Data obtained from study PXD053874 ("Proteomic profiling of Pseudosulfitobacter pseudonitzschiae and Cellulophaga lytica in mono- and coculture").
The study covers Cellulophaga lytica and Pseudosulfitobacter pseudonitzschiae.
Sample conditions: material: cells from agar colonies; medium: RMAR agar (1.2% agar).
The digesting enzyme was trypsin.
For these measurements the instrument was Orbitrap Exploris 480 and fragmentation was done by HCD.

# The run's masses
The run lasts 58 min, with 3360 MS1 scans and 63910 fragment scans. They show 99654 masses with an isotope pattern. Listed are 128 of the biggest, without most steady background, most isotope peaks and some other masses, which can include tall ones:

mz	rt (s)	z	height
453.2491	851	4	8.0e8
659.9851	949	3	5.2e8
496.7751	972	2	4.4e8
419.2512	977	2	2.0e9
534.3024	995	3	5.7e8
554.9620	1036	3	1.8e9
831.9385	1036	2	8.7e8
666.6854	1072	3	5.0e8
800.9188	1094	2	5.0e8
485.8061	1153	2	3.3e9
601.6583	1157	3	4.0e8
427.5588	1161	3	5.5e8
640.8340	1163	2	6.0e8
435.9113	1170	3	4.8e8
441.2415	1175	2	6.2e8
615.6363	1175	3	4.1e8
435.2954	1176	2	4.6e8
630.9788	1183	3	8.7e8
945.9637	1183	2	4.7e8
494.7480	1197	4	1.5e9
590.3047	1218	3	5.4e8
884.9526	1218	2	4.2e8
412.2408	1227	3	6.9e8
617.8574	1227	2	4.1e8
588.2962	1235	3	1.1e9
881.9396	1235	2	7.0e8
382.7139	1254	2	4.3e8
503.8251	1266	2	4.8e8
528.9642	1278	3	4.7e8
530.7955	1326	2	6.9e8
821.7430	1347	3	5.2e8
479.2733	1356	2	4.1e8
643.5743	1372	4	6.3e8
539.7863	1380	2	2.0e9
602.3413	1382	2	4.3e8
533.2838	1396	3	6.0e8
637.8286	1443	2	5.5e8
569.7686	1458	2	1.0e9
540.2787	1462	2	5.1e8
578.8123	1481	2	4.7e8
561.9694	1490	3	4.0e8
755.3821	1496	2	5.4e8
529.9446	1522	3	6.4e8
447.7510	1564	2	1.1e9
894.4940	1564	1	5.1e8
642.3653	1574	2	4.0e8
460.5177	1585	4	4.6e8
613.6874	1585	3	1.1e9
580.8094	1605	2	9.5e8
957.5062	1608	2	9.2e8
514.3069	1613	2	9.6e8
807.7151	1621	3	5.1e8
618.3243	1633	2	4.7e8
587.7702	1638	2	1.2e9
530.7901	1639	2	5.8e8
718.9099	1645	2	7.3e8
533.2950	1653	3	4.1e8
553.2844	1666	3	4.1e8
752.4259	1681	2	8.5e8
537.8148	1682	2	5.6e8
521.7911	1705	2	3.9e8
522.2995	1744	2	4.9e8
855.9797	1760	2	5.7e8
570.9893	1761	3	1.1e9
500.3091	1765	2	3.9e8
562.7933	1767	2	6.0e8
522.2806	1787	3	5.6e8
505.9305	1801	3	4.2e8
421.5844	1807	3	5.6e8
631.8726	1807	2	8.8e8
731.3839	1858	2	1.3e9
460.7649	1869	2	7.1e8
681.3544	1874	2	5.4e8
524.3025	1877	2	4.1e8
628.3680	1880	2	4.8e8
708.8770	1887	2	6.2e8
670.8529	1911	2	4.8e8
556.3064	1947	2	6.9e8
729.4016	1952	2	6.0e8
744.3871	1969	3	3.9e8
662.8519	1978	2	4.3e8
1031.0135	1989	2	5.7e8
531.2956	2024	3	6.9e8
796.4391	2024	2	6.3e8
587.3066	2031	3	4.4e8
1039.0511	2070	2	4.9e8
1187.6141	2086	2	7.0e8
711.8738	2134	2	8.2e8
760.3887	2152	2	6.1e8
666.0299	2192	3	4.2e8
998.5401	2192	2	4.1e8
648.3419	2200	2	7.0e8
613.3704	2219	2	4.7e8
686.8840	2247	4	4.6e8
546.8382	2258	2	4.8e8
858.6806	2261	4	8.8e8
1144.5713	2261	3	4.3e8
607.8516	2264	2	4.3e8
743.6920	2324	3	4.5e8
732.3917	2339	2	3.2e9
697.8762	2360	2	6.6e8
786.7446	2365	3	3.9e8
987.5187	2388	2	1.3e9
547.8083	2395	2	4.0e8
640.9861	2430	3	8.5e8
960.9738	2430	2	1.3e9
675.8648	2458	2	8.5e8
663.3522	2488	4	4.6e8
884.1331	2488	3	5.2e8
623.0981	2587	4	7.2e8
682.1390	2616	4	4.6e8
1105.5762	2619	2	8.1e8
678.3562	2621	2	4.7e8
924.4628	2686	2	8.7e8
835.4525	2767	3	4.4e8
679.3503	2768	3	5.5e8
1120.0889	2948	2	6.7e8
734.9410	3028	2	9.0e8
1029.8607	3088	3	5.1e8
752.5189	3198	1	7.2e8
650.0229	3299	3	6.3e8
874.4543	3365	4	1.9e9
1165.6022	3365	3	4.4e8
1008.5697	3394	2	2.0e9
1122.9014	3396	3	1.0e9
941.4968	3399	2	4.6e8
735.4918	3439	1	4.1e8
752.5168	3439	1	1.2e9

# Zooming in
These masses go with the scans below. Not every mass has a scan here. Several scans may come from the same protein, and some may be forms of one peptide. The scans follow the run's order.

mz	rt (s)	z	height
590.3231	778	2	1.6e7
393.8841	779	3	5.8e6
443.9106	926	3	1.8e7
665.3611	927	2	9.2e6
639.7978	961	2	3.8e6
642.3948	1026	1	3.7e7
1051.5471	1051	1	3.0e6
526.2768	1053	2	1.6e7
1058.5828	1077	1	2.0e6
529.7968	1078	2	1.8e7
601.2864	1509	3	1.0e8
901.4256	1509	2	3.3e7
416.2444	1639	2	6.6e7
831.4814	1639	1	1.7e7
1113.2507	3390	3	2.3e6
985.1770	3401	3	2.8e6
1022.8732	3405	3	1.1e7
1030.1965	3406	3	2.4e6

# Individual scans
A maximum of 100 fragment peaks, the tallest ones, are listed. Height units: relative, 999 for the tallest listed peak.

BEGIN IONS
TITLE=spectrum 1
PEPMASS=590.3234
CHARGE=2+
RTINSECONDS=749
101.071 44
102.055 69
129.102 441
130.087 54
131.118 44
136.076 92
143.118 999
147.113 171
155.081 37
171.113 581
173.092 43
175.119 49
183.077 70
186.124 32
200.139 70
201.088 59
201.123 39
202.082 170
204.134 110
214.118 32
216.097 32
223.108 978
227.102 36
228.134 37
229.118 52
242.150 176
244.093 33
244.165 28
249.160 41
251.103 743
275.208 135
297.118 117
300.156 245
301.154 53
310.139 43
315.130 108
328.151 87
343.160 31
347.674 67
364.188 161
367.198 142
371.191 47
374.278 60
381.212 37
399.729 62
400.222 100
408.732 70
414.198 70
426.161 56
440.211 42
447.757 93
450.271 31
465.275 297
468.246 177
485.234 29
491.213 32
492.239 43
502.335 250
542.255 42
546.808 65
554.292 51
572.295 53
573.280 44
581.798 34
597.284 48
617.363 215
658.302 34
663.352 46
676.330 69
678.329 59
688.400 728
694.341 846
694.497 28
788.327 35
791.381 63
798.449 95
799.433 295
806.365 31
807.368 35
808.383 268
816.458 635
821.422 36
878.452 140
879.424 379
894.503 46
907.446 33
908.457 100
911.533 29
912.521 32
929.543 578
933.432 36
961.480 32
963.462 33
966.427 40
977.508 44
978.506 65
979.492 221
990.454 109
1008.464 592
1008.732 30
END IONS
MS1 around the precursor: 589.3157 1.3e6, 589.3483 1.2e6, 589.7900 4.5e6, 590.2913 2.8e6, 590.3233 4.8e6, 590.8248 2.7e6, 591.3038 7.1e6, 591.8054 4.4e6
Marked peaks: 147.11 = y1 +K, 275.21 = y2 +K, 374.28 = y3 +V, 502.34 = y5 +GA, 617.36 = y6 +D, 688.40 = y7 +A, 816.46 = y8 +Q, 408.73 = y8²⁺, 929.54 = y9 +L, 465.28 = y9²⁺, 546.81 = y10²⁺ +Y, 251.10 = b2 +SY, 364.19 = b3 +L, 806.37 = b8, 129.10 = y1-H2O, 130.09 = y1-NH3, 798.45 = y8-H2O, 799.43 = y8-NH3, 399.73 = y8-H2O²⁺, 400.22 = y8-NH3²⁺, 911.53 = y9-H2O, 912.52 = y9-NH3, 223.11 = a2, 228.13 = GAV internal, 242.15 = LQ internal, 244.09 = ADG internal, 315.13 = QAD internal, 343.16 = DGAV internal, 101.07 = imm Q, 136.08 = imm Y
Best match: SYLQADGAVKK [very high]
Protein: Chaperone protein HtpG (Celly_0492, F0R9Z8)
Likely interfering peptide: AVEANPETYGK (2+, m/z 589.79): 171.11 = b2, 204.13 = y2, 300.16 = b3, 367.20 = y3, 371.19 = b4, 468.25 = y4, 485.23 = b5, 597.28 = y5, 694.34 = y6, 808.38 = y7, 879.42 = y8, 1008.46 = y9

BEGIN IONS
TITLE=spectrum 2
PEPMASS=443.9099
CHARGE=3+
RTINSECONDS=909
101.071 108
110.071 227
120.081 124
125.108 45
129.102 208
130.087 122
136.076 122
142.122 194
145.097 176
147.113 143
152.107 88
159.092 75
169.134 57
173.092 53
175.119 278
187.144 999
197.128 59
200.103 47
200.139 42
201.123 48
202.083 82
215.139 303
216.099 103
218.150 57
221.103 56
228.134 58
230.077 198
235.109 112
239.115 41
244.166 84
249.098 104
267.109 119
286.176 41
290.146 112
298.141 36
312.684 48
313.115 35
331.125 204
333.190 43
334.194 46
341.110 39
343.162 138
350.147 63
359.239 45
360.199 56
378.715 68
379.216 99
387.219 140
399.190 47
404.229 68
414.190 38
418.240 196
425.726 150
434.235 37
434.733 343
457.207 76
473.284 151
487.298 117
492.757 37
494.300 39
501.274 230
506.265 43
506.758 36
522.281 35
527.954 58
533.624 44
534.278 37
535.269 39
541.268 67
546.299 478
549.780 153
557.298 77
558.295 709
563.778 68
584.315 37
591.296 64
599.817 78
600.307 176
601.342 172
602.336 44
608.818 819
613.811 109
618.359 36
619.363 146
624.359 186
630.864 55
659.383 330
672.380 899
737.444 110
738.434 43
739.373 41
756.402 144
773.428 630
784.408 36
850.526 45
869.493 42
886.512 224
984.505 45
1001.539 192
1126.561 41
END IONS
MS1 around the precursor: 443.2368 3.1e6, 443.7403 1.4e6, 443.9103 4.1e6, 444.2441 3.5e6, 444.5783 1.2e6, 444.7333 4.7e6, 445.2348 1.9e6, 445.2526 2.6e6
Marked peaks: 175.12 = y1 +R, 290.15 = y2 +D, 418.24 = y3 +K, 546.30 = y4 +Q, 659.38 = y5 +I, 773.43 = y6 +N, 387.22 = y6²⁺, 886.51 = y7 +L, 1001.54 = y8 +D, 501.27 = y8²⁺, 558.30 = y9²⁺ +N, 608.82 = y10²⁺ +T, 215.14 = b2 +LT, 557.30 = b5 +NDL, 756.40 = y6-NH3, 984.51 = y8-NH3, 492.76 = y8-NH3²⁺, 549.78 = y9-NH3²⁺, 599.82 = y10-H2O²⁺, 600.31 = y10-NH3²⁺, 197.13 = b2-H2O, 187.14 = a2, 200.14 = LN-CO internal, 202.08 = ND-CO internal, 216.10 = TN internal, 228.13 = LN internal, 230.08 = ND internal, 313.12 = TND-H2O internal, 331.13 = TND internal, 343.16 = NDL internal, 457.21 = NDLN internal, 101.07 = imm Q
Best match: LTNDLNIQKDR [very high]
Protein: Chaperone protein HtpG (Celly_0492, F0R9Z8)

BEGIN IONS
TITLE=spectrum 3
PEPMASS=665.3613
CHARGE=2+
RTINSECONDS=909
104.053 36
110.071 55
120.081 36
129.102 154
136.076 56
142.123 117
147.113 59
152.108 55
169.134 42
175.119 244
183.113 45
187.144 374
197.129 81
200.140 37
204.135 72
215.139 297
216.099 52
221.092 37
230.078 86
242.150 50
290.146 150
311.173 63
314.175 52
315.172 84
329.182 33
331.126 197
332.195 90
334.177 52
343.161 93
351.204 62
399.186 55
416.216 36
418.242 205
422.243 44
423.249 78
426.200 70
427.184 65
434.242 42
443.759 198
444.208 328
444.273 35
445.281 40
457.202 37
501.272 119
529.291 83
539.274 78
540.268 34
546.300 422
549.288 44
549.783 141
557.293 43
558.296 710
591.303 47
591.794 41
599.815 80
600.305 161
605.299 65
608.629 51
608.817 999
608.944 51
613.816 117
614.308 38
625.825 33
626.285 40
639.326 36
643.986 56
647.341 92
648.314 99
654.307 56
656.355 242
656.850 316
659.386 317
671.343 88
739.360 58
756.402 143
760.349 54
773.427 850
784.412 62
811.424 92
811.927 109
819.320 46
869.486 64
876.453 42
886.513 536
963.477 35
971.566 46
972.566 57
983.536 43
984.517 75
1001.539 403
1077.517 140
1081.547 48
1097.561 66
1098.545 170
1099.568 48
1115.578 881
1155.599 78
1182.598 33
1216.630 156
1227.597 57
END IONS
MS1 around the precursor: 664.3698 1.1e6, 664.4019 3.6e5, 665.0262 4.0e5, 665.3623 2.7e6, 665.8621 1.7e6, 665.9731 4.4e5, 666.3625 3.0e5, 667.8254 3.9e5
Same neutral mass as scan 2, at another charge and at about the same time. The peaks in common include that scan's y4, y5, y6, y7, y8, y8²⁺, y9²⁺ and y10²⁺.
Marked peaks: 175.12 = y1 +R, 290.15 = y2 +D, 418.24 = y3 +K, 546.30 = y4 +Q, 659.39 = y5 +I, 773.43 = y6 +N, 886.51 = y7 +L, 443.76 = y7²⁺, 1001.54 = y8 +D, 501.27 = y8²⁺, 1115.58 = y9 +N, 558.30 = y9²⁺, 1216.63 = y10 +T, 608.82 = y10²⁺, 215.14 = b2 +LT, 329.18 = b3 +N, 444.21 = b4 +D, 557.29 = b5 +L, 671.34 = b6 +N, 784.41 = b7 +I, 1155.60 = b10 +QKD, 756.40 = y6-NH3, 869.49 = y7-NH3, 983.54 = y8-H2O, 984.52 = y8-NH3, 1097.56 = y9-H2O, 1098.55 = y9-NH3, 549.29 = y9-H2O²⁺, 549.78 = y9-NH3²⁺, 599.82 = y10-H2O²⁺, 600.31 = y10-NH3²⁺, 197.13 = b2-H2O, 311.17 = b3-H2O, 426.20 = b4-H2O, 427.18 = b4-NH3, 540.27 = b5-NH3, 654.31 = b6-NH3, 187.14 = a2, 416.22 = a4, 656.36 = parent-H2O²⁺, 656.85 = parent-NH3²⁺, 216.10 = TN internal, 230.08 = ND internal, 242.15 = IQ internal, 331.13 = TND internal, 343.16 = NDL internal, 457.20 = NDLN internal
Best match: LTNDLNIQKDR [very high]
Protein: Chaperone protein HtpG (Celly_0492, F0R9Z8)

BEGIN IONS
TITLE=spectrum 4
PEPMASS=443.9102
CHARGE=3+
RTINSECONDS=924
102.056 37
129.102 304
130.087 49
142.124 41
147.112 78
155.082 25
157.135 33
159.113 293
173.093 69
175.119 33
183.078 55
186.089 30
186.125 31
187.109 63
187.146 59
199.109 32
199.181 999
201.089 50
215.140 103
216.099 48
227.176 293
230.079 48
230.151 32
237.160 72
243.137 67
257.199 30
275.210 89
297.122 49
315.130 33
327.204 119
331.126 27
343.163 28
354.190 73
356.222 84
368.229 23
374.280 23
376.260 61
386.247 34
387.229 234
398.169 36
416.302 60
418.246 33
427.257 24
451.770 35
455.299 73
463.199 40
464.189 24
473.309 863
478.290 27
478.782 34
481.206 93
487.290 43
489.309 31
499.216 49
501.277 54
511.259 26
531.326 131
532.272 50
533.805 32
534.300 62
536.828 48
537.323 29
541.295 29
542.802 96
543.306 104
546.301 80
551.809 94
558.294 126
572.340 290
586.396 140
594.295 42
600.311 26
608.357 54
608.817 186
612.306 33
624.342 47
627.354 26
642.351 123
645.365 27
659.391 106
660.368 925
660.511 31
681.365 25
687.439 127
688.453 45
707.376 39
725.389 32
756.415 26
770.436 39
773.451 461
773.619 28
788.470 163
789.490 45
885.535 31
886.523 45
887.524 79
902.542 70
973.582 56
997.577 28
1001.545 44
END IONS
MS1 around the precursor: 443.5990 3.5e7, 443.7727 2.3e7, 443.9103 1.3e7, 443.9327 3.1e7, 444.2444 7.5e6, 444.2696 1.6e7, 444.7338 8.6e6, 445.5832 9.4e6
Same neutral mass as scan 3, in a different charge state and at about the same time. Recurring here: that scan's y3, y4, y5, y7, y8, y8²⁺, y9²⁺ and y10²⁺.
Marked peaks: 175.12 = y1 +R, 418.25 = y3 +KD, 546.30 = y4 +Q, 659.39 = y5 +I, 886.52 = y7 +LN, 1001.55 = y8 +D, 501.28 = y8²⁺, 558.29 = y9²⁺ +N, 608.82 = y10²⁺ +T, 215.14 = b2 +LT, 642.35 = y5-NH3, 756.42 = y6-NH3, 600.31 = y10-NH3²⁺, 187.15 = a2
Best match: LTNDLNIQKDR [high]
Protein: Chaperone protein HtpG (Celly_0492, F0R9Z8)
Likely interfering peptide: LIEANTTIPTKK (3+, m/z 443.60): 147.11 = y1, 227.18 = b2, 275.21 = y2, 356.22 = b3, 376.26 = y3, 427.26 = b4, 473.31 = y4, 586.40 = y5, 902.54 = y8

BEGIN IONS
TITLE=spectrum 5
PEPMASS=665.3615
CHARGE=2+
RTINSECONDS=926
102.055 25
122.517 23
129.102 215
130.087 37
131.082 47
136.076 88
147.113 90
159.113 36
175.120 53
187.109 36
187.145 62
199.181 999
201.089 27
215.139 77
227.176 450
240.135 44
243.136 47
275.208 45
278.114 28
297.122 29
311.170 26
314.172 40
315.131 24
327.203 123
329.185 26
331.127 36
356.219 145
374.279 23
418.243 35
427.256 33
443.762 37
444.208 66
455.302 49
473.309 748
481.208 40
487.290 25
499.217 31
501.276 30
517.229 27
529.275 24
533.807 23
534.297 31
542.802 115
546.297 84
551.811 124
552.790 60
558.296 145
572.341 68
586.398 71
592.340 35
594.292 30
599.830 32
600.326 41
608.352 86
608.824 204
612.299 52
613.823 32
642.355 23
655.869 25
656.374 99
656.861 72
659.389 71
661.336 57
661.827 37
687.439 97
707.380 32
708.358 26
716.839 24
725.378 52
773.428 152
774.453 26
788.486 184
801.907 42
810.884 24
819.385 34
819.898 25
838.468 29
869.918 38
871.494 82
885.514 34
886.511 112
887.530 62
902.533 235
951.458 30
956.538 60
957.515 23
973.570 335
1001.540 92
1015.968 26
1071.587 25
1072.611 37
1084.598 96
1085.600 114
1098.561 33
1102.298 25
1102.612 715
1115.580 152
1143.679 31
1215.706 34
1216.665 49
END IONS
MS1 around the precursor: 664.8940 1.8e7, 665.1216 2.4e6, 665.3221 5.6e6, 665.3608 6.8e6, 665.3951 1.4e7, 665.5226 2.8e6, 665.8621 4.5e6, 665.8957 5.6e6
The same neutral mass as scan 4, at another charge and at about the same time. Shared peaks include scan 4's y3, y4, y5, y7, y8, y8²⁺, y9²⁺ and y10²⁺.
Marked peaks: 175.12 = y1 +R, 418.24 = y3 +KD, 546.30 = y4 +Q, 659.39 = y5 +I, 773.43 = y6 +N, 886.51 = y7 +L, 443.76 = y7²⁺, 1001.54 = y8 +D, 501.28 = y8²⁺, 1115.58 = y9 +N, 558.30 = y9²⁺, 608.82 = y10²⁺ +T, 215.14 = b2 +LT, 329.19 = b3 +N, 444.21 = b4 +D, 529.28 = y4-NH3, 642.36 = y5-NH3, 1098.56 = y9-NH3, 311.17 = b3-H2O, 187.15 = a2
Best match: LTNDLNIQKDR [very high]
Protein: Chaperone protein HtpG (Celly_0492, F0R9Z8)
Likely interfering peptide: LIEANTTIPTKK (2+, m/z 664.89): 147.11 = y1, 227.18 = b2, 275.21 = y2, 356.22 = b3, 427.26 = b4, 473.31 = y4, 586.40 = y5, 687.44 = y6, 788.49 = y7, 902.53 = y8, 973.57 = y9, 1102.61 = y10, 1215.71 = y11

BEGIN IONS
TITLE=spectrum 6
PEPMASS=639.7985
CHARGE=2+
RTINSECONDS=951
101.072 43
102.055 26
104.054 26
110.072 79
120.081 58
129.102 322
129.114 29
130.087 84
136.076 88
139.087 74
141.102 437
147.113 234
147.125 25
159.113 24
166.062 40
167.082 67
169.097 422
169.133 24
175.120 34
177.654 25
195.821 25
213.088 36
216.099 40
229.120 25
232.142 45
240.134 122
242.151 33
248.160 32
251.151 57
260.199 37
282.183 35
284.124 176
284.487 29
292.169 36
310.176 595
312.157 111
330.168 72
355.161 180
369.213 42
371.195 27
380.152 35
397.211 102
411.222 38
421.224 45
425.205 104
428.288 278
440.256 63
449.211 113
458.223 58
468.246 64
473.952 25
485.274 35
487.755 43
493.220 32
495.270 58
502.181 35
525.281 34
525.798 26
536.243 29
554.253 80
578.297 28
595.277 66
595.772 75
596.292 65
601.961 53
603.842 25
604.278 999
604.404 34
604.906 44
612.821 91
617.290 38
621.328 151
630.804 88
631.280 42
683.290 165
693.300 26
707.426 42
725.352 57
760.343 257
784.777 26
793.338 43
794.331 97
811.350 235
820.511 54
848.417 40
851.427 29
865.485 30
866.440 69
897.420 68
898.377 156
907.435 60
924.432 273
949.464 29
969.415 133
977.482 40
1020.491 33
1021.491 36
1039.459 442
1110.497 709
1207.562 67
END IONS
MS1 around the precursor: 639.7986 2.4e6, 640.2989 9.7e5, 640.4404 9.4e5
Marked peaks: 147.11 = y1 +K, 310.18 = y2 +Y, 425.21 = y3 +D, 683.29 = y5 +EE, 811.35 = y6 +Q, 924.43 = y7 +L, 1039.46 = y8 +D, 1110.50 = y9 +A, 604.28 = y10²⁺ +P, 169.10 = b2 +AP, 240.13 = b3 +A, 355.16 = b4 +D, 468.25 = b5 +L, 725.35 = b7 +QE, 969.42 = b9 +ED, 129.10 = y1-H2O, 130.09 = y1-NH3, 793.34 = y6-H2O, 595.28 = y10-H2O²⁺, 578.30 = b6-H2O, 141.10 = a2, 631.28 = parent-NH3²⁺, 229.12 = DL internal, 242.15 = LQ internal, 284.12 = PAD internal, 371.20 = LQE internal, 397.21 = PADL internal, 502.18 = QEED internal, 101.07 = imm Q, 102.06 = imm E, 136.08 = imm Y
Best match: APADLQEEDYK [very high]
Protein: Chaperone protein HtpG (Celly_0492, F0R9Z8)

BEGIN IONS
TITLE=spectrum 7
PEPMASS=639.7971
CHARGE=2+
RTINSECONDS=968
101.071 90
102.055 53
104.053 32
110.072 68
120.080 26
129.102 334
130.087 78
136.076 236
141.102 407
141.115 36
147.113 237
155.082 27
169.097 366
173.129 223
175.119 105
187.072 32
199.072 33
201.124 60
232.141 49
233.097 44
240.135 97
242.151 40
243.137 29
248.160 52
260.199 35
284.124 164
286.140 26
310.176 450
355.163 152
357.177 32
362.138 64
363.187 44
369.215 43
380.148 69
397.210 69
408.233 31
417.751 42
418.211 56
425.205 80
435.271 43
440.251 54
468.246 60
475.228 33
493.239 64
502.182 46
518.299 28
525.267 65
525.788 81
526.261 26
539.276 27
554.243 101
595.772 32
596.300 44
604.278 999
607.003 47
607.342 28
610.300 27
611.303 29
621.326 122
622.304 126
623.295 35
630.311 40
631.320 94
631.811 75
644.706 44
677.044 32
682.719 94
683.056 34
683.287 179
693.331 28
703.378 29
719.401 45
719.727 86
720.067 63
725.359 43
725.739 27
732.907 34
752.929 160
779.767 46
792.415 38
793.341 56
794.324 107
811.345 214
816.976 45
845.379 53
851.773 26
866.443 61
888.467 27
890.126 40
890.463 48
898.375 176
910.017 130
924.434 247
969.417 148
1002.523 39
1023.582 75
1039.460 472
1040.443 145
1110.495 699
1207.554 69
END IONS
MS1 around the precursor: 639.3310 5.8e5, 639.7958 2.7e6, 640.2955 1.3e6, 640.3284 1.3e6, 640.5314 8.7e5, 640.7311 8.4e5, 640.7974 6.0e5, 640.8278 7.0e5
Same precursor as scan 6 and at about the same time. The peaks in common include that scan's y2, y3, y5, y6, y7, y8, y9 and y10²⁺.
Marked peaks: 147.11 = y1 +K, 310.18 = y2 +Y, 425.21 = y3 +D, 554.24 = y4 +E, 683.29 = y5 +E, 811.35 = y6 +Q, 924.43 = y7 +L, 1039.46 = y8 +D, 1110.50 = y9 +A, 1207.55 = y10 +P, 604.28 = y10²⁺, 169.10 = b2 +AP, 240.14 = b3 +A, 355.16 = b4 +D, 468.25 = b5 +L, 596.30 = b6 +Q, 969.42 = b9 +EED, 129.10 = y1-H2O, 130.09 = y1-NH3, 793.34 = y6-H2O, 794.32 = y6-NH3, 595.77 = y10-NH3²⁺, 141.10 = a2, 440.25 = a5, 187.07 = AD internal, 242.15 = LQ internal, 284.12 = PAD internal, 357.18 = DLQ internal, 397.21 = PADL internal, 502.18 = QEED internal, 525.27 = PADLQ internal, 101.07 = imm Q, 102.06 = imm E, 136.08 = imm Y
Best match: APADLQEEDYK [very high]
Protein: Chaperone protein HtpG (Celly_0492, F0R9Z8)

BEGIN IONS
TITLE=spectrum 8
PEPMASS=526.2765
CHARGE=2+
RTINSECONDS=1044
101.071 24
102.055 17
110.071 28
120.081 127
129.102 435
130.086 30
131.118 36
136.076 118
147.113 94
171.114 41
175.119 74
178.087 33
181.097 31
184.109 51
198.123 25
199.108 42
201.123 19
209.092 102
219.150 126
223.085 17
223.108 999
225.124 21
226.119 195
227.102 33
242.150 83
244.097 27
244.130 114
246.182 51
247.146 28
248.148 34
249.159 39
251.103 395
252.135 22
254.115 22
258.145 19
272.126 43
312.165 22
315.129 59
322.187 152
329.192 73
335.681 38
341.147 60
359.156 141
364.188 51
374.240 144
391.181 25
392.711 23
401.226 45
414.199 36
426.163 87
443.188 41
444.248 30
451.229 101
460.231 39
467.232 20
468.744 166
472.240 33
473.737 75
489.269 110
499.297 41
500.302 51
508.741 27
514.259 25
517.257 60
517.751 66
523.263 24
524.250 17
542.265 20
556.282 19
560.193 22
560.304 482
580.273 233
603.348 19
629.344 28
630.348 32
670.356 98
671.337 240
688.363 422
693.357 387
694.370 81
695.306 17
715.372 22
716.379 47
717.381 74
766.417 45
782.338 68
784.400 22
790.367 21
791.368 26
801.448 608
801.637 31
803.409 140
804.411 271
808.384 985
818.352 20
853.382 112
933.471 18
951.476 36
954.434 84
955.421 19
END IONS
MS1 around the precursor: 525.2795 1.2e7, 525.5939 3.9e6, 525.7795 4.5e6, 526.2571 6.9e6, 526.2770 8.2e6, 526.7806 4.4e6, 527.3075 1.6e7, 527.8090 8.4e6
Against scan 1, this peptide measures about 128.09 Da lighter. Recurring here: scan 1's b2, b3 and y1. Moved by the same mass: that scan's y3 to 246.18 (y2 here), y5 to 374.24 (y4 here), y6 to 489.27 (y5 here), y7 to 560.30 (y6 here), y8 to 688.36 (y7 here).
Marked peaks: 147.11 = y1 +K, 246.18 = y2 +V, 374.24 = y4 +GA, 489.27 = y5 +D, 560.30 = y6 +A, 688.36 = y7 +Q, 801.45 = y8 +L, 401.23 = y8²⁺, 251.10 = b2 +SY, 364.19 = b3 +L, 129.10 = y1-H2O, 130.09 = y1-NH3, 472.24 = y5-NH3, 670.36 = y7-H2O, 671.34 = y7-NH3, 335.68 = y7-H2O²⁺, 392.71 = y8-NH3²⁺, 223.11 = a2, 315.13 = QAD internal, 101.07 = imm Q, 136.08 = imm Y
Best match: SYLQADGAVK [very high]
Protein: Chaperone protein HtpG (Celly_0492, F0R9Z8)

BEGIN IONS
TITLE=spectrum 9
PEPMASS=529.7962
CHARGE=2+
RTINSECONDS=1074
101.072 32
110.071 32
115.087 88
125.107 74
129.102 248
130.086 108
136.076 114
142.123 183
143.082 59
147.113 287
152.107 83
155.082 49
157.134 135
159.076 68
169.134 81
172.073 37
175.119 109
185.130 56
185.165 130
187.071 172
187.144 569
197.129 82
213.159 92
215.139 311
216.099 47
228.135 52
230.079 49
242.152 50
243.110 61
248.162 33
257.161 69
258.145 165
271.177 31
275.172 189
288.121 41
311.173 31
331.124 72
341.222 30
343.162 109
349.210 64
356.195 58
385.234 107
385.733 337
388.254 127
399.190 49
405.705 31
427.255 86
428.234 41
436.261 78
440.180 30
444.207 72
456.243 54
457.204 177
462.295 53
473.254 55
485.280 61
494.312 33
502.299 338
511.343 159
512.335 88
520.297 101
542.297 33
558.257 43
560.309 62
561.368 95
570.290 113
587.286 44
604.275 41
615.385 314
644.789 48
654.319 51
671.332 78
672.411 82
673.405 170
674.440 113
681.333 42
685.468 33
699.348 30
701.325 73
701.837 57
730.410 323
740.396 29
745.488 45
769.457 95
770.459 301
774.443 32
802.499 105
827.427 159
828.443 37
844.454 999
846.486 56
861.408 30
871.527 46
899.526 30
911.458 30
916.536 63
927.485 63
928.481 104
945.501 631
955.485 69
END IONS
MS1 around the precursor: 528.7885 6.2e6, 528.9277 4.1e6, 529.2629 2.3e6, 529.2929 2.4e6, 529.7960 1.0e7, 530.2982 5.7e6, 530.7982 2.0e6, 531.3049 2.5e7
Compared with scan 2, the neutral mass is about 271.13 Da lighter. Shared peaks include that scan's b2. Shifted by that mass: scan 2's y3 to 147.11 (y1 here), y4 to 275.17 (y2 here), y5 to 388.25 (y3 here), y6 to 502.30 (y4 here), y7 to 615.39 (y5 here).
Marked peaks: 147.11 = y1 +K, 275.17 = y2 +Q, 388.25 = y3 +I, 502.30 = y4 +N, 615.39 = y5 +L, 730.41 = y6 +D, 844.45 = y7 +N, 945.50 = y8 +T, 473.25 = y8²⁺, 215.14 = b2 +LT, 444.21 = b4 +ND, 671.33 = b6 +LN, 129.10 = y1-H2O, 130.09 = y1-NH3, 257.16 = y2-H2O, 258.15 = y2-NH3, 827.43 = y7-NH3, 927.49 = y8-H2O, 928.48 = y8-NH3, 197.13 = b2-H2O, 311.17 = b3-H2O, 187.14 = a2, 216.10 = TN internal, 228.14 = LN internal, 230.08 = ND internal, 242.15 = IQ internal, 331.12 = TND internal, 343.16 = NDL internal, 356.20 = NIQ internal, 456.24 = DLNI internal, 457.20 = NDLN internal, 101.07 = imm Q
Best match: LTNDLNIQK [very high]
Protein: Chaperone protein HtpG (Celly_0492, F0R9Z8)

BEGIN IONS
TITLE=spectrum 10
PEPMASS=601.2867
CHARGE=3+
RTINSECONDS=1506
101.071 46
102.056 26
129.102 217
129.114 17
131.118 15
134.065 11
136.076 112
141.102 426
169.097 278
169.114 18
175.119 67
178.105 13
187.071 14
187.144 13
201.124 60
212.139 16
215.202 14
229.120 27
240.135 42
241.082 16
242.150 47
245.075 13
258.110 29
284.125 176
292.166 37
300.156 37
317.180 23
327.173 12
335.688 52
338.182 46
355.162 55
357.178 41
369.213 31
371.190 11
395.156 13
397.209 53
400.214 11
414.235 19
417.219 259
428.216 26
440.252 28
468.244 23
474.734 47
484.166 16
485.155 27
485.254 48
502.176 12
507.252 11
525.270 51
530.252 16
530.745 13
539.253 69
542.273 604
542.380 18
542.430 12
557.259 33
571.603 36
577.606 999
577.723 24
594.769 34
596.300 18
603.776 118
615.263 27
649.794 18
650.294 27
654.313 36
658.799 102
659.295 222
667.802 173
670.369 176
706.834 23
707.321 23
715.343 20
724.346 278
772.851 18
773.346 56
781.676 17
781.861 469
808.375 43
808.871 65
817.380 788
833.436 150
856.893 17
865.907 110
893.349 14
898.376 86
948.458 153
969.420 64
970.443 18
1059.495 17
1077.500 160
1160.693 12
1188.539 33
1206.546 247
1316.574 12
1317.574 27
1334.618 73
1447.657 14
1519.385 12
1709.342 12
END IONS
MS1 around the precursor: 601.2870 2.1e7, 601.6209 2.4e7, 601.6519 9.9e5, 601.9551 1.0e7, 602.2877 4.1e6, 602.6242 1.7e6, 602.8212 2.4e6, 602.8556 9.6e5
Against scan 6, this peptide measures about 523.26 Da heavier. Recurring here: that scan's b2, b3, b4, b5 and b9. Shifted by that mass: scan 6's y1 to 670.37 (y5 here), y2 to 833.44 (y6 here), y3 to 948.46 (y7 here), y5 to 1206.55 (y9 here), y6 to 1334.62 (y10 here).
Marked peaks: 175.12 = y1 +R, 338.18 = y2 +Y, 485.25 = y3 +F, 542.27 = y4 +G, 670.37 = y5 +K, 335.69 = y5²⁺, 833.44 = y6 +Y, 417.22 = y6²⁺, 948.46 = y7 +D, 474.73 = y7²⁺, 1077.50 = y8 +E, 539.25 = y8²⁺, 1206.55 = y9 +E, 603.78 = y9²⁺, 1334.62 = y10 +Q, 667.80 = y10²⁺, 724.35 = y11²⁺ +L, 781.86 = y12²⁺ +D, 817.38 = y13²⁺ +A, 865.91 = y14²⁺ +P, 577.61 = y14³⁺, 169.10 = b2 +AP, 240.14 = b3 +A, 355.16 = b4 +D, 468.24 = b5 +L, 596.30 = b6 +Q, 969.42 = b9 +EED, 659.30 = b12²⁺ +YKG, 327.17 = y5-NH3²⁺, 1059.50 = y8-H2O, 530.25 = y8-H2O²⁺, 530.75 = y8-NH3²⁺, 1188.54 = y9-H2O, 594.77 = y9-H2O²⁺, 658.80 = y10-H2O²⁺, 715.34 = y11-H2O²⁺, 772.85 = y12-H2O²⁺, 773.35 = y12-NH3²⁺, 808.38 = y13-H2O²⁺, 808.87 = y13-NH3²⁺, 856.89 = y14-H2O²⁺, 650.29 = b12-H2O²⁺, 141.10 = a2, 212.14 = a3, 440.25 = a5, 187.07 = AD internal, 201.12 = DL-CO internal, 229.12 = DL internal, 242.15 = LQ internal, 245.08 = ED internal, 258.11 = QE internal, 284.13 = PAD internal, 292.17 = YK internal, 300.16 = ADL internal, 357.18 = DLQ internal, 397.21 = PADL internal, 428.22 = ADLQ internal, 502.18 = QEED internal, 525.27 = PADLQ internal, 654.31 = PADLQE internal, 101.07 = imm Q, 102.06 = imm E, 129.11 = imm R, 136.08 = imm Y
Best match: APADLQEEDYKGFYR [very high]
Protein: Chaperone protein HtpG (Celly_0492, F0R9Z8)

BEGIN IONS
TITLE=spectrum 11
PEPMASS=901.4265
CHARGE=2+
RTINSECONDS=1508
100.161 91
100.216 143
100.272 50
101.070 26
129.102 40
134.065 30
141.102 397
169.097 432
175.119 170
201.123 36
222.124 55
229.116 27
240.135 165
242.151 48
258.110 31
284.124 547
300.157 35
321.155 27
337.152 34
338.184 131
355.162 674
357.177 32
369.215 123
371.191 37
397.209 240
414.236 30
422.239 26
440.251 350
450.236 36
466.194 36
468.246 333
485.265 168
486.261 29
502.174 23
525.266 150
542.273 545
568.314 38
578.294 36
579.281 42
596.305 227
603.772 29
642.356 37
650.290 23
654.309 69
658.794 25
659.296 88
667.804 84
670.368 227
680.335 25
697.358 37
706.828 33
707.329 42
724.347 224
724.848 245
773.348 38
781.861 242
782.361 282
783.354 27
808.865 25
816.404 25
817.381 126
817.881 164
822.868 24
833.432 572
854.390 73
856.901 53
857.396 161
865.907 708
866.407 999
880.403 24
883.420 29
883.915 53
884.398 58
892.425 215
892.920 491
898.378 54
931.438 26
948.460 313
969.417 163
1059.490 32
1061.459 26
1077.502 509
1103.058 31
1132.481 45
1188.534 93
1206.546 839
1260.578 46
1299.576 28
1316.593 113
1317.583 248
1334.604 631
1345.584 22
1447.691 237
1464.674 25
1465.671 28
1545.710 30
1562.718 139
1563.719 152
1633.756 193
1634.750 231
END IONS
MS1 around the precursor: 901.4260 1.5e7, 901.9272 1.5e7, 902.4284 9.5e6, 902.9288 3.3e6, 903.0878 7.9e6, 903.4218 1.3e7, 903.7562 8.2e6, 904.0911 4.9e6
Same neutral mass as scan 10, at another charge and at about the same time. Shared peaks include that scan's y9, y9²⁺, y10, y10²⁺, y11²⁺, y12²⁺, y13²⁺ and y14²⁺.
Marked peaks: 175.12 = y1 +R, 338.18 = y2 +Y, 542.27 = y4 +GF, 670.37 = y5 +K, 833.43 = y6 +Y, 948.46 = y7 +D, 1077.50 = y8 +E, 1206.55 = y9 +E, 603.77 = y9²⁺, 1334.60 = y10 +Q, 667.80 = y10²⁺, 1447.69 = y11 +L, 724.35 = y11²⁺, 1562.72 = y12 +D, 781.86 = y12²⁺, 1633.76 = y13 +A, 817.38 = y13²⁺, 865.91 = y14²⁺ +P, 169.10 = b2 +AP, 240.14 = b3 +A, 355.16 = b4 +D, 468.25 = b5 +L, 596.31 = b6 +Q, 854.39 = b8 +EE, 969.42 = b9 +D, 1132.48 = b10 +Y, 1260.58 = b11 +K, 1464.67 = b13 +GF, 321.16 = y2-NH3, 816.40 = y6-NH3, 931.44 = y7-NH3, 1059.49 = y8-H2O, 1188.53 = y9-H2O, 1316.59 = y10-H2O, 658.79 = y10-H2O²⁺, 773.35 = y12-NH3²⁺, 808.87 = y13-NH3²⁺, 856.90 = y14-H2O²⁺, 857.40 = y14-NH3²⁺, 222.12 = b3-H2O, 337.15 = b4-H2O, 450.24 = b5-H2O, 578.29 = b6-H2O, 579.28 = b6-NH3, 1299.58 = b12-H2O, 141.10 = a2, 440.25 = a5, 568.31 = a6, 892.43 = parent-H2O²⁺, 892.92 = parent-NH3²⁺, 201.12 = DL-CO internal, 229.12 = DL internal, 242.15 = LQ internal, 258.11 = QE internal, 284.12 = PAD internal, 300.16 = ADL internal, 357.18 = DLQ internal, 371.19 = LQE internal, 397.21 = PADL internal, 525.27 = PADLQ internal, 654.31 = PADLQE internal, 101.07 = imm Q, 724.85 = y11²⁺ 13C, 782.36 = y12²⁺ 13C, 817.88 = y13²⁺ 13C, 866.41 = y14²⁺ 13C, 1465.67 = b13 13C, 1563.72 = y12 13C, 1634.75 = y13 13C
Best match: APADLQEEDYKGFYR [very high]
Protein: Chaperone protein HtpG (Celly_0492, F0R9Z8)

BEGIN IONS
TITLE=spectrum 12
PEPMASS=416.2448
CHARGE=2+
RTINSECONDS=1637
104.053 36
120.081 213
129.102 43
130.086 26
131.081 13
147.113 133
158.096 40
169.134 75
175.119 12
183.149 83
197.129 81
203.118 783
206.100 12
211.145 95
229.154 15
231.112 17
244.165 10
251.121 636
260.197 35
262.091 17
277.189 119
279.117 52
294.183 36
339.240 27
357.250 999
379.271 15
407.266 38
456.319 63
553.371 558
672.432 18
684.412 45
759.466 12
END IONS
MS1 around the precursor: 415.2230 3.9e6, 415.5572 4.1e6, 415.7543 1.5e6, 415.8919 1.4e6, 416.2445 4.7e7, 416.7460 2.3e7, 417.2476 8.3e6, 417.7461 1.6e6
Marked peaks: 147.11 = y1 +K, 260.20 = y2 +I, 357.25 = y3 +P, 456.32 = y4 +V, 553.37 = y5 +P, 277.19 = y5²⁺, 684.41 = y6 +M, 279.12 = b2 +FM, 129.10 = y1-H2O, 130.09 = y1-NH3, 339.24 = y3-H2O, 251.12 = a2, 169.13 = PV-CO internal, 183.15 = PI-CO internal, 197.13 = PV internal, 211.15 = PI internal, 294.18 = PVP internal, 407.27 = PVPI internal, 104.05 = imm M, 120.08 = imm F
Best match: FMPVPIK [very high]
Protein: Chaperone protein HtpG (Celly_0492, F0R9Z8)

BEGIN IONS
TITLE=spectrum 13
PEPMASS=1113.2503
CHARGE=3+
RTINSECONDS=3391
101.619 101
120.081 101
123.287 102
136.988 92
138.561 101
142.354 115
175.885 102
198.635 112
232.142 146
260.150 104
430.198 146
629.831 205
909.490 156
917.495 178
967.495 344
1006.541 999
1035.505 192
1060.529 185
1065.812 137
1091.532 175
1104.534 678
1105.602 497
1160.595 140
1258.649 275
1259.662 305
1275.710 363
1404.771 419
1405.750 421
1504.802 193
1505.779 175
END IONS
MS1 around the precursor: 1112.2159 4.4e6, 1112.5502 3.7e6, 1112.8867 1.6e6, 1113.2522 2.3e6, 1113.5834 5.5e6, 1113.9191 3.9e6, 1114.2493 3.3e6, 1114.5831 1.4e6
Marked peaks: 909.49 = y7, 1006.54 = y8 +P, 1105.60 = y9 +V, 1275.71 = y11 +GI, 1404.77 = y12 +E, 917.50 = b7, 1258.65 = b10 +NQV, 629.83 = b10²⁺, 1504.80 = b12 +FV, 967.50 = b16²⁺, 1060.53 = b18²⁺ +EG, 120.08 = imm F, 1259.66 = b10 13C
Best match: DRIQLYQNQVFVTDNVEGIVPEFLTMLR [high]
Protein: Chaperone protein HtpG (Celly_0492, F0R9Z8)

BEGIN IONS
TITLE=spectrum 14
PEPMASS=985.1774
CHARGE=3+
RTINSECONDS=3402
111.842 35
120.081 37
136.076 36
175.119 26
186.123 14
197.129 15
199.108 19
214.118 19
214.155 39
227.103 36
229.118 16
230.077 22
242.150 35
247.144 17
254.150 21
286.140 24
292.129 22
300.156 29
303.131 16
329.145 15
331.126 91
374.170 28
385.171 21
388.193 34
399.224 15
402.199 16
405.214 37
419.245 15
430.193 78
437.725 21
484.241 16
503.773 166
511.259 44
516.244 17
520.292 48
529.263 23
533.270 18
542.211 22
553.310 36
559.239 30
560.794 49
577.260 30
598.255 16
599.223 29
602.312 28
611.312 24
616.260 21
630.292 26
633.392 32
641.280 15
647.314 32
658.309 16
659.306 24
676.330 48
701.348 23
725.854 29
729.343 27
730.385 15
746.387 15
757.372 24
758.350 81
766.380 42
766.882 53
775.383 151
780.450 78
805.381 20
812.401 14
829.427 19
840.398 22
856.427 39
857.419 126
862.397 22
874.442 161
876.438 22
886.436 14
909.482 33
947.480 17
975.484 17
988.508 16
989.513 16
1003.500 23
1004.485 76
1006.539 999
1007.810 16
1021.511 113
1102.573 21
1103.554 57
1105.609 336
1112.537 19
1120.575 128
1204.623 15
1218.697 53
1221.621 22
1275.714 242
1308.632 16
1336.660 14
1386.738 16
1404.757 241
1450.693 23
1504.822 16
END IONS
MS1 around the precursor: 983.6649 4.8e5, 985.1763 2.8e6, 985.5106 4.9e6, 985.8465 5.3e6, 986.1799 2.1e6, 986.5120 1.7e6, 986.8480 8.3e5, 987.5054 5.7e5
Relative to scan 13, this peptide measures about 384.22 Da lighter. The peaks in common include scan 13's y7, y8, y9, y11 and y12. Moved by the same mass: scan 13's b7 to 533.27 (b4 here), b10 to 874.44 (b7 here), b12 to 1120.58 (b9 here).
Marked peaks: 175.12 = y1 +R, 419.25 = y3 +ML, 520.29 = y4 +T, 780.45 = y6 +FL, 909.48 = y7 +E, 1006.54 = y8 +P, 503.77 = y8²⁺, 1105.61 = y9 +V, 553.31 = y9²⁺, 1218.70 = y10 +I, 1275.71 = y11 +G, 1404.76 = y12 +E, 242.15 = b2 +QL, 405.21 = b3 +Y, 533.27 = b4 +Q, 647.31 = b5 +N, 775.38 = b6 +Q, 874.44 = b7 +V, 1021.51 = b8 +F, 1120.58 = b9 +V, 1221.62 = b10 +T, 1336.66 = b11 +D, 1450.69 = b12 +N, 989.51 = y8-NH3, 1386.74 = y12-H2O, 516.24 = b4-NH3, 630.29 = b5-NH3, 757.37 = b6-H2O, 758.35 = b6-NH3, 856.43 = b7-H2O, 857.42 = b7-NH3, 1003.50 = b8-H2O, 1004.49 = b8-NH3, 1102.57 = b9-H2O, 1103.55 = b9-NH3, 214.16 = a2, 186.12 = NV-CO internal, 197.13 = VP internal, 199.11 = PE-CO internal, 214.12 = NV internal, 227.10 = PE internal, 229.12 = VE internal, 230.08 = DN internal, 247.14 = VF internal, 286.14 = VEG internal, 292.13 = YQ internal, 300.16 = EGI internal, 329.15 = DNV internal, 331.13 = TDN internal, 374.17 = PEF internal, 399.22 = VEGI internal, 430.19 = VTDN internal, 120.08 = imm F, 136.08 = imm Y
Best match: QLYQNQVFVTDNVEGIVPEFLTMLR [very high]
Protein: Chaperone protein HtpG (Celly_0492, F0R9Z8)

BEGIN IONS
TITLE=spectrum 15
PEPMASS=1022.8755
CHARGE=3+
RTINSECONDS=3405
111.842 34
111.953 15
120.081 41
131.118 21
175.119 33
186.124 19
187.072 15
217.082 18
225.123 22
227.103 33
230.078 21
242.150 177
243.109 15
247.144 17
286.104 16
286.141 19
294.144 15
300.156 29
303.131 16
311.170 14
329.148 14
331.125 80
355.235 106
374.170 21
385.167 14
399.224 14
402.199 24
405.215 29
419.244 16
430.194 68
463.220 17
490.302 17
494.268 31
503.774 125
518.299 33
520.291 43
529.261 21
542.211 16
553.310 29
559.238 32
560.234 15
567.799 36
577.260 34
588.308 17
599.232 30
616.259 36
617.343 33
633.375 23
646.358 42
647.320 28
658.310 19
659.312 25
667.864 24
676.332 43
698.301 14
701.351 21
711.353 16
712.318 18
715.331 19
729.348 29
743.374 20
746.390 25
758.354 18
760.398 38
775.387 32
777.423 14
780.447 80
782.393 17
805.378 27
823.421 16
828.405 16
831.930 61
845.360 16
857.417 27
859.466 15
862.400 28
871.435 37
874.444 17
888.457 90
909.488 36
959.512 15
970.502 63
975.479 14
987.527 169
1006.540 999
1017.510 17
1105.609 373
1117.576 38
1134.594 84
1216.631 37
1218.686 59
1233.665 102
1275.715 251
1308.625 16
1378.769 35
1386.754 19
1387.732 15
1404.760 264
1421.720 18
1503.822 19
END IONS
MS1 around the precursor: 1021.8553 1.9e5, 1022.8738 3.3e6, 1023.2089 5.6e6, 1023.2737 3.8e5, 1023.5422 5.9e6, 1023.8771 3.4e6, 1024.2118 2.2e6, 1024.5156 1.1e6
Against scan 14, the neutral mass is about 113.09 Da heavier. The peaks in common include that scan's y7, y8, y8²⁺, y9, y9²⁺, y10, y11 and y12. Shifted by that mass: scan 14's b2 to 355.24 (b3 here), b3 to 518.30 (b4 here), b4 to 646.36 (b5 here), b5 to 760.40 (b6 here), b6 to 888.46 (b7 here).
Marked peaks: 175.12 = y1 +R, 419.24 = y3 +ML, 520.29 = y4 +T, 633.38 = y5 +L, 780.45 = y6 +F, 909.49 = y7 +E, 1006.54 = y8 +P, 503.77 = y8²⁺, 1105.61 = y9 +V, 553.31 = y9²⁺, 1218.69 = y10 +I, 1275.72 = y11 +G, 1404.76 = y12 +E, 1503.82 = y13 +V, 242.15 = b2 +IQ, 355.24 = b3 +L, 518.30 = b4 +Y, 646.36 = b5 +Q, 760.40 = b6 +N, 888.46 = b7 +Q, 987.53 = b8 +V, 1134.59 = b9 +F, 1233.67 = b10 +V, 1386.75 = y12-H2O, 1387.73 = y12-NH3, 225.12 = b2-NH3, 743.37 = b6-NH3, 871.44 = b7-NH3, 970.50 = b8-NH3, 1117.58 = b9-NH3, 1216.63 = b10-NH3, 490.30 = a4, 187.07 = EG internal, 217.08 = TD internal, 227.10 = PE internal, 230.08 = DN internal, 243.11 = QN internal, 247.14 = VF internal, 286.14 = VEG internal, 300.16 = EGI internal, 329.15 = DNV internal, 331.13 = TDN internal, 374.17 = PEF internal, 399.22 = VEGI internal, 405.22 = QLY internal, 430.19 = VTDN internal, 463.22 = FVTD internal, 588.31 = PEFLT internal, 120.08 = imm F
Best match: IQLYQNQVFVTDNVEGIVPEFLTMLR [very high]
Protein: Chaperone protein HtpG (Celly_0492, F0R9Z8)

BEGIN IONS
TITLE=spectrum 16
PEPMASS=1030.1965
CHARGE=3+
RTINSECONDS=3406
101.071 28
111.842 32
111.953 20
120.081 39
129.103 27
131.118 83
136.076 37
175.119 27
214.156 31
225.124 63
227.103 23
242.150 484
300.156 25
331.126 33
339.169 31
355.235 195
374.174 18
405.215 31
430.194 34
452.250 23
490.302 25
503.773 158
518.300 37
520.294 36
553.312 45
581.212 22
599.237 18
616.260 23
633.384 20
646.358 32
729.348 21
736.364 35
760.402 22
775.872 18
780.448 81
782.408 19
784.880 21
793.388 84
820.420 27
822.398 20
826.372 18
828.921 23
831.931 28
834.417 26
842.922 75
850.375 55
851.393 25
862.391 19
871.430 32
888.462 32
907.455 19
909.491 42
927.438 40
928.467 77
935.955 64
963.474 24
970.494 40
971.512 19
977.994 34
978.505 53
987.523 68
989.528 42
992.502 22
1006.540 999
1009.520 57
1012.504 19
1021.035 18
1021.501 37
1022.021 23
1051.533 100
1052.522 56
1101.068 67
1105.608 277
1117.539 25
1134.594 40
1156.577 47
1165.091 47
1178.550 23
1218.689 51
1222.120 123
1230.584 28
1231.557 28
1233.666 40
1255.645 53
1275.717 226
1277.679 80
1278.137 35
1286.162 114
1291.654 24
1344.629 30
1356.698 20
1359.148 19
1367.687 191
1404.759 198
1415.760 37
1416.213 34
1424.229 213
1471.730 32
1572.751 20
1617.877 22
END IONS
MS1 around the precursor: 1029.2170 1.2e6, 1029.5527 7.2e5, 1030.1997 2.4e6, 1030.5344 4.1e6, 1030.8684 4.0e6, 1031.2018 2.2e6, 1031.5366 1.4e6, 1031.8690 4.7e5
Compared with scan 15, the neutral mass is about 21.96 Da heavier. Shared peaks include scan 15's y7, y8, y8²⁺, y9, y9²⁺, y10, y11 and y12.
Marked peaks: 175.12 = y1 +R, 520.29 = y4 +TML, 633.38 = y5 +L, 780.45 = y6 +F, 909.49 = y7 +E, 1006.54 = y8 +P, 503.77 = y8²⁺, 1105.61 = y9 +V, 553.31 = y9²⁺, 1218.69 = y10 +I, 1275.72 = y11 +G, 1404.76 = y12 +E, 1617.88 = y14 +NV, 928.47 = y16²⁺ +TD[Cation:Na], 977.99 = y17²⁺ +V, 1051.53 = y18²⁺ +F, 1101.07 = y19²⁺ +V, 1165.09 = y20²⁺ +Q, 1222.12 = y21²⁺ +N, 1286.16 = y22²⁺ +Q, 1367.69 = y23²⁺ +Y, 1424.23 = y24²⁺ +L, 992.50 = y25³⁺ +Q, 242.15 = b2 +IQ, 355.24 = b3 +L, 518.30 = b4 +Y, 646.36 = b5 +Q, 760.40 = b6 +N, 888.46 = b7 +Q, 987.52 = b8 +V, 1134.59 = b9 +F, 1233.67 = b10 +V, 1471.73 = b12 +TD[Cation:Na], 989.53 = y8-NH3, 1156.58 = y20-NH3²⁺, 225.12 = b2-NH3, 871.43 = b7-NH3, 970.49 = b8-NH3, 214.16 = a2, 490.30 = a4, 227.10 = PE internal, 300.16 = EGI internal, 374.17 = PEF internal, 405.22 = QLY internal, 101.07 = imm Q, 120.08 = imm F, 136.08 = imm Y
Best match: IQLYQNQVFVTDNVEGIVPEFLTMLR and a sodium ion in place of a proton (+21.982 Da), position not fixed by the fragments [high]
Protein: Chaperone protein HtpG (Celly_0492, F0R9Z8)

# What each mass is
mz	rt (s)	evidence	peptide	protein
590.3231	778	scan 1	SYLQADGAVKK	Chaperone protein HtpG (F0R9Z8)
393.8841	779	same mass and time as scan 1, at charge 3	SYLQADGAVKK	Chaperone protein HtpG (F0R9Z8)
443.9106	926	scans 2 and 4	LTNDLNIQKDR	Chaperone protein HtpG (F0R9Z8)
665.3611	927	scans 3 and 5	LTNDLNIQKDR	Chaperone protein HtpG (F0R9Z8)
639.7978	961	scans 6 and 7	APADLQEEDYK	Chaperone protein HtpG (F0R9Z8)
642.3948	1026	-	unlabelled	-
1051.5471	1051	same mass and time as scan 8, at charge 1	SYLQADGAVK	Chaperone protein HtpG (F0R9Z8)
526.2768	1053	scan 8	SYLQADGAVK	Chaperone protein HtpG (F0R9Z8)
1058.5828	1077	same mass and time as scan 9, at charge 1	LTNDLNIQK	Chaperone protein HtpG (F0R9Z8)
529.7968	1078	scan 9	LTNDLNIQK	Chaperone protein HtpG (F0R9Z8)
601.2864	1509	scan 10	APADLQEEDYKGFYR	Chaperone protein HtpG (F0R9Z8)
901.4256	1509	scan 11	APADLQEEDYKGFYR	Chaperone protein HtpG (F0R9Z8)
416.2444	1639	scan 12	FMPVPIK	Chaperone protein HtpG (F0R9Z8)
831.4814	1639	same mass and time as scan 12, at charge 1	FMPVPIK	Chaperone protein HtpG (F0R9Z8)
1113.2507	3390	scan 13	DRIQLYQNQVFVTDNVEGIVPEFLTMLR	Chaperone protein HtpG (F0R9Z8)
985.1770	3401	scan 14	QLYQNQVFVTDNVEGIVPEFLTMLR	Chaperone protein HtpG (F0R9Z8)
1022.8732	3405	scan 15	IQLYQNQVFVTDNVEGIVPEFLTMLR	Chaperone protein HtpG (F0R9Z8)
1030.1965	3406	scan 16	IQLYQNQVFVTDNVEGIVPEFLTMLR with a sodium ion in place of a proton (+21.982 Da); the site is not settled	Chaperone protein HtpG (F0R9Z8)

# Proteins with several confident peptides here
- Scans 1, 2, 3, 4, 5, 6, 7, 8, 9, 10, 11, 12, 13, 14, 15 and 16: 10 peptides of Chaperone protein HtpG (Celly_0492, F0R9Z8). These scans cover residues 196-202, 241-255, 288-324 and 339-349 of its 629 residues.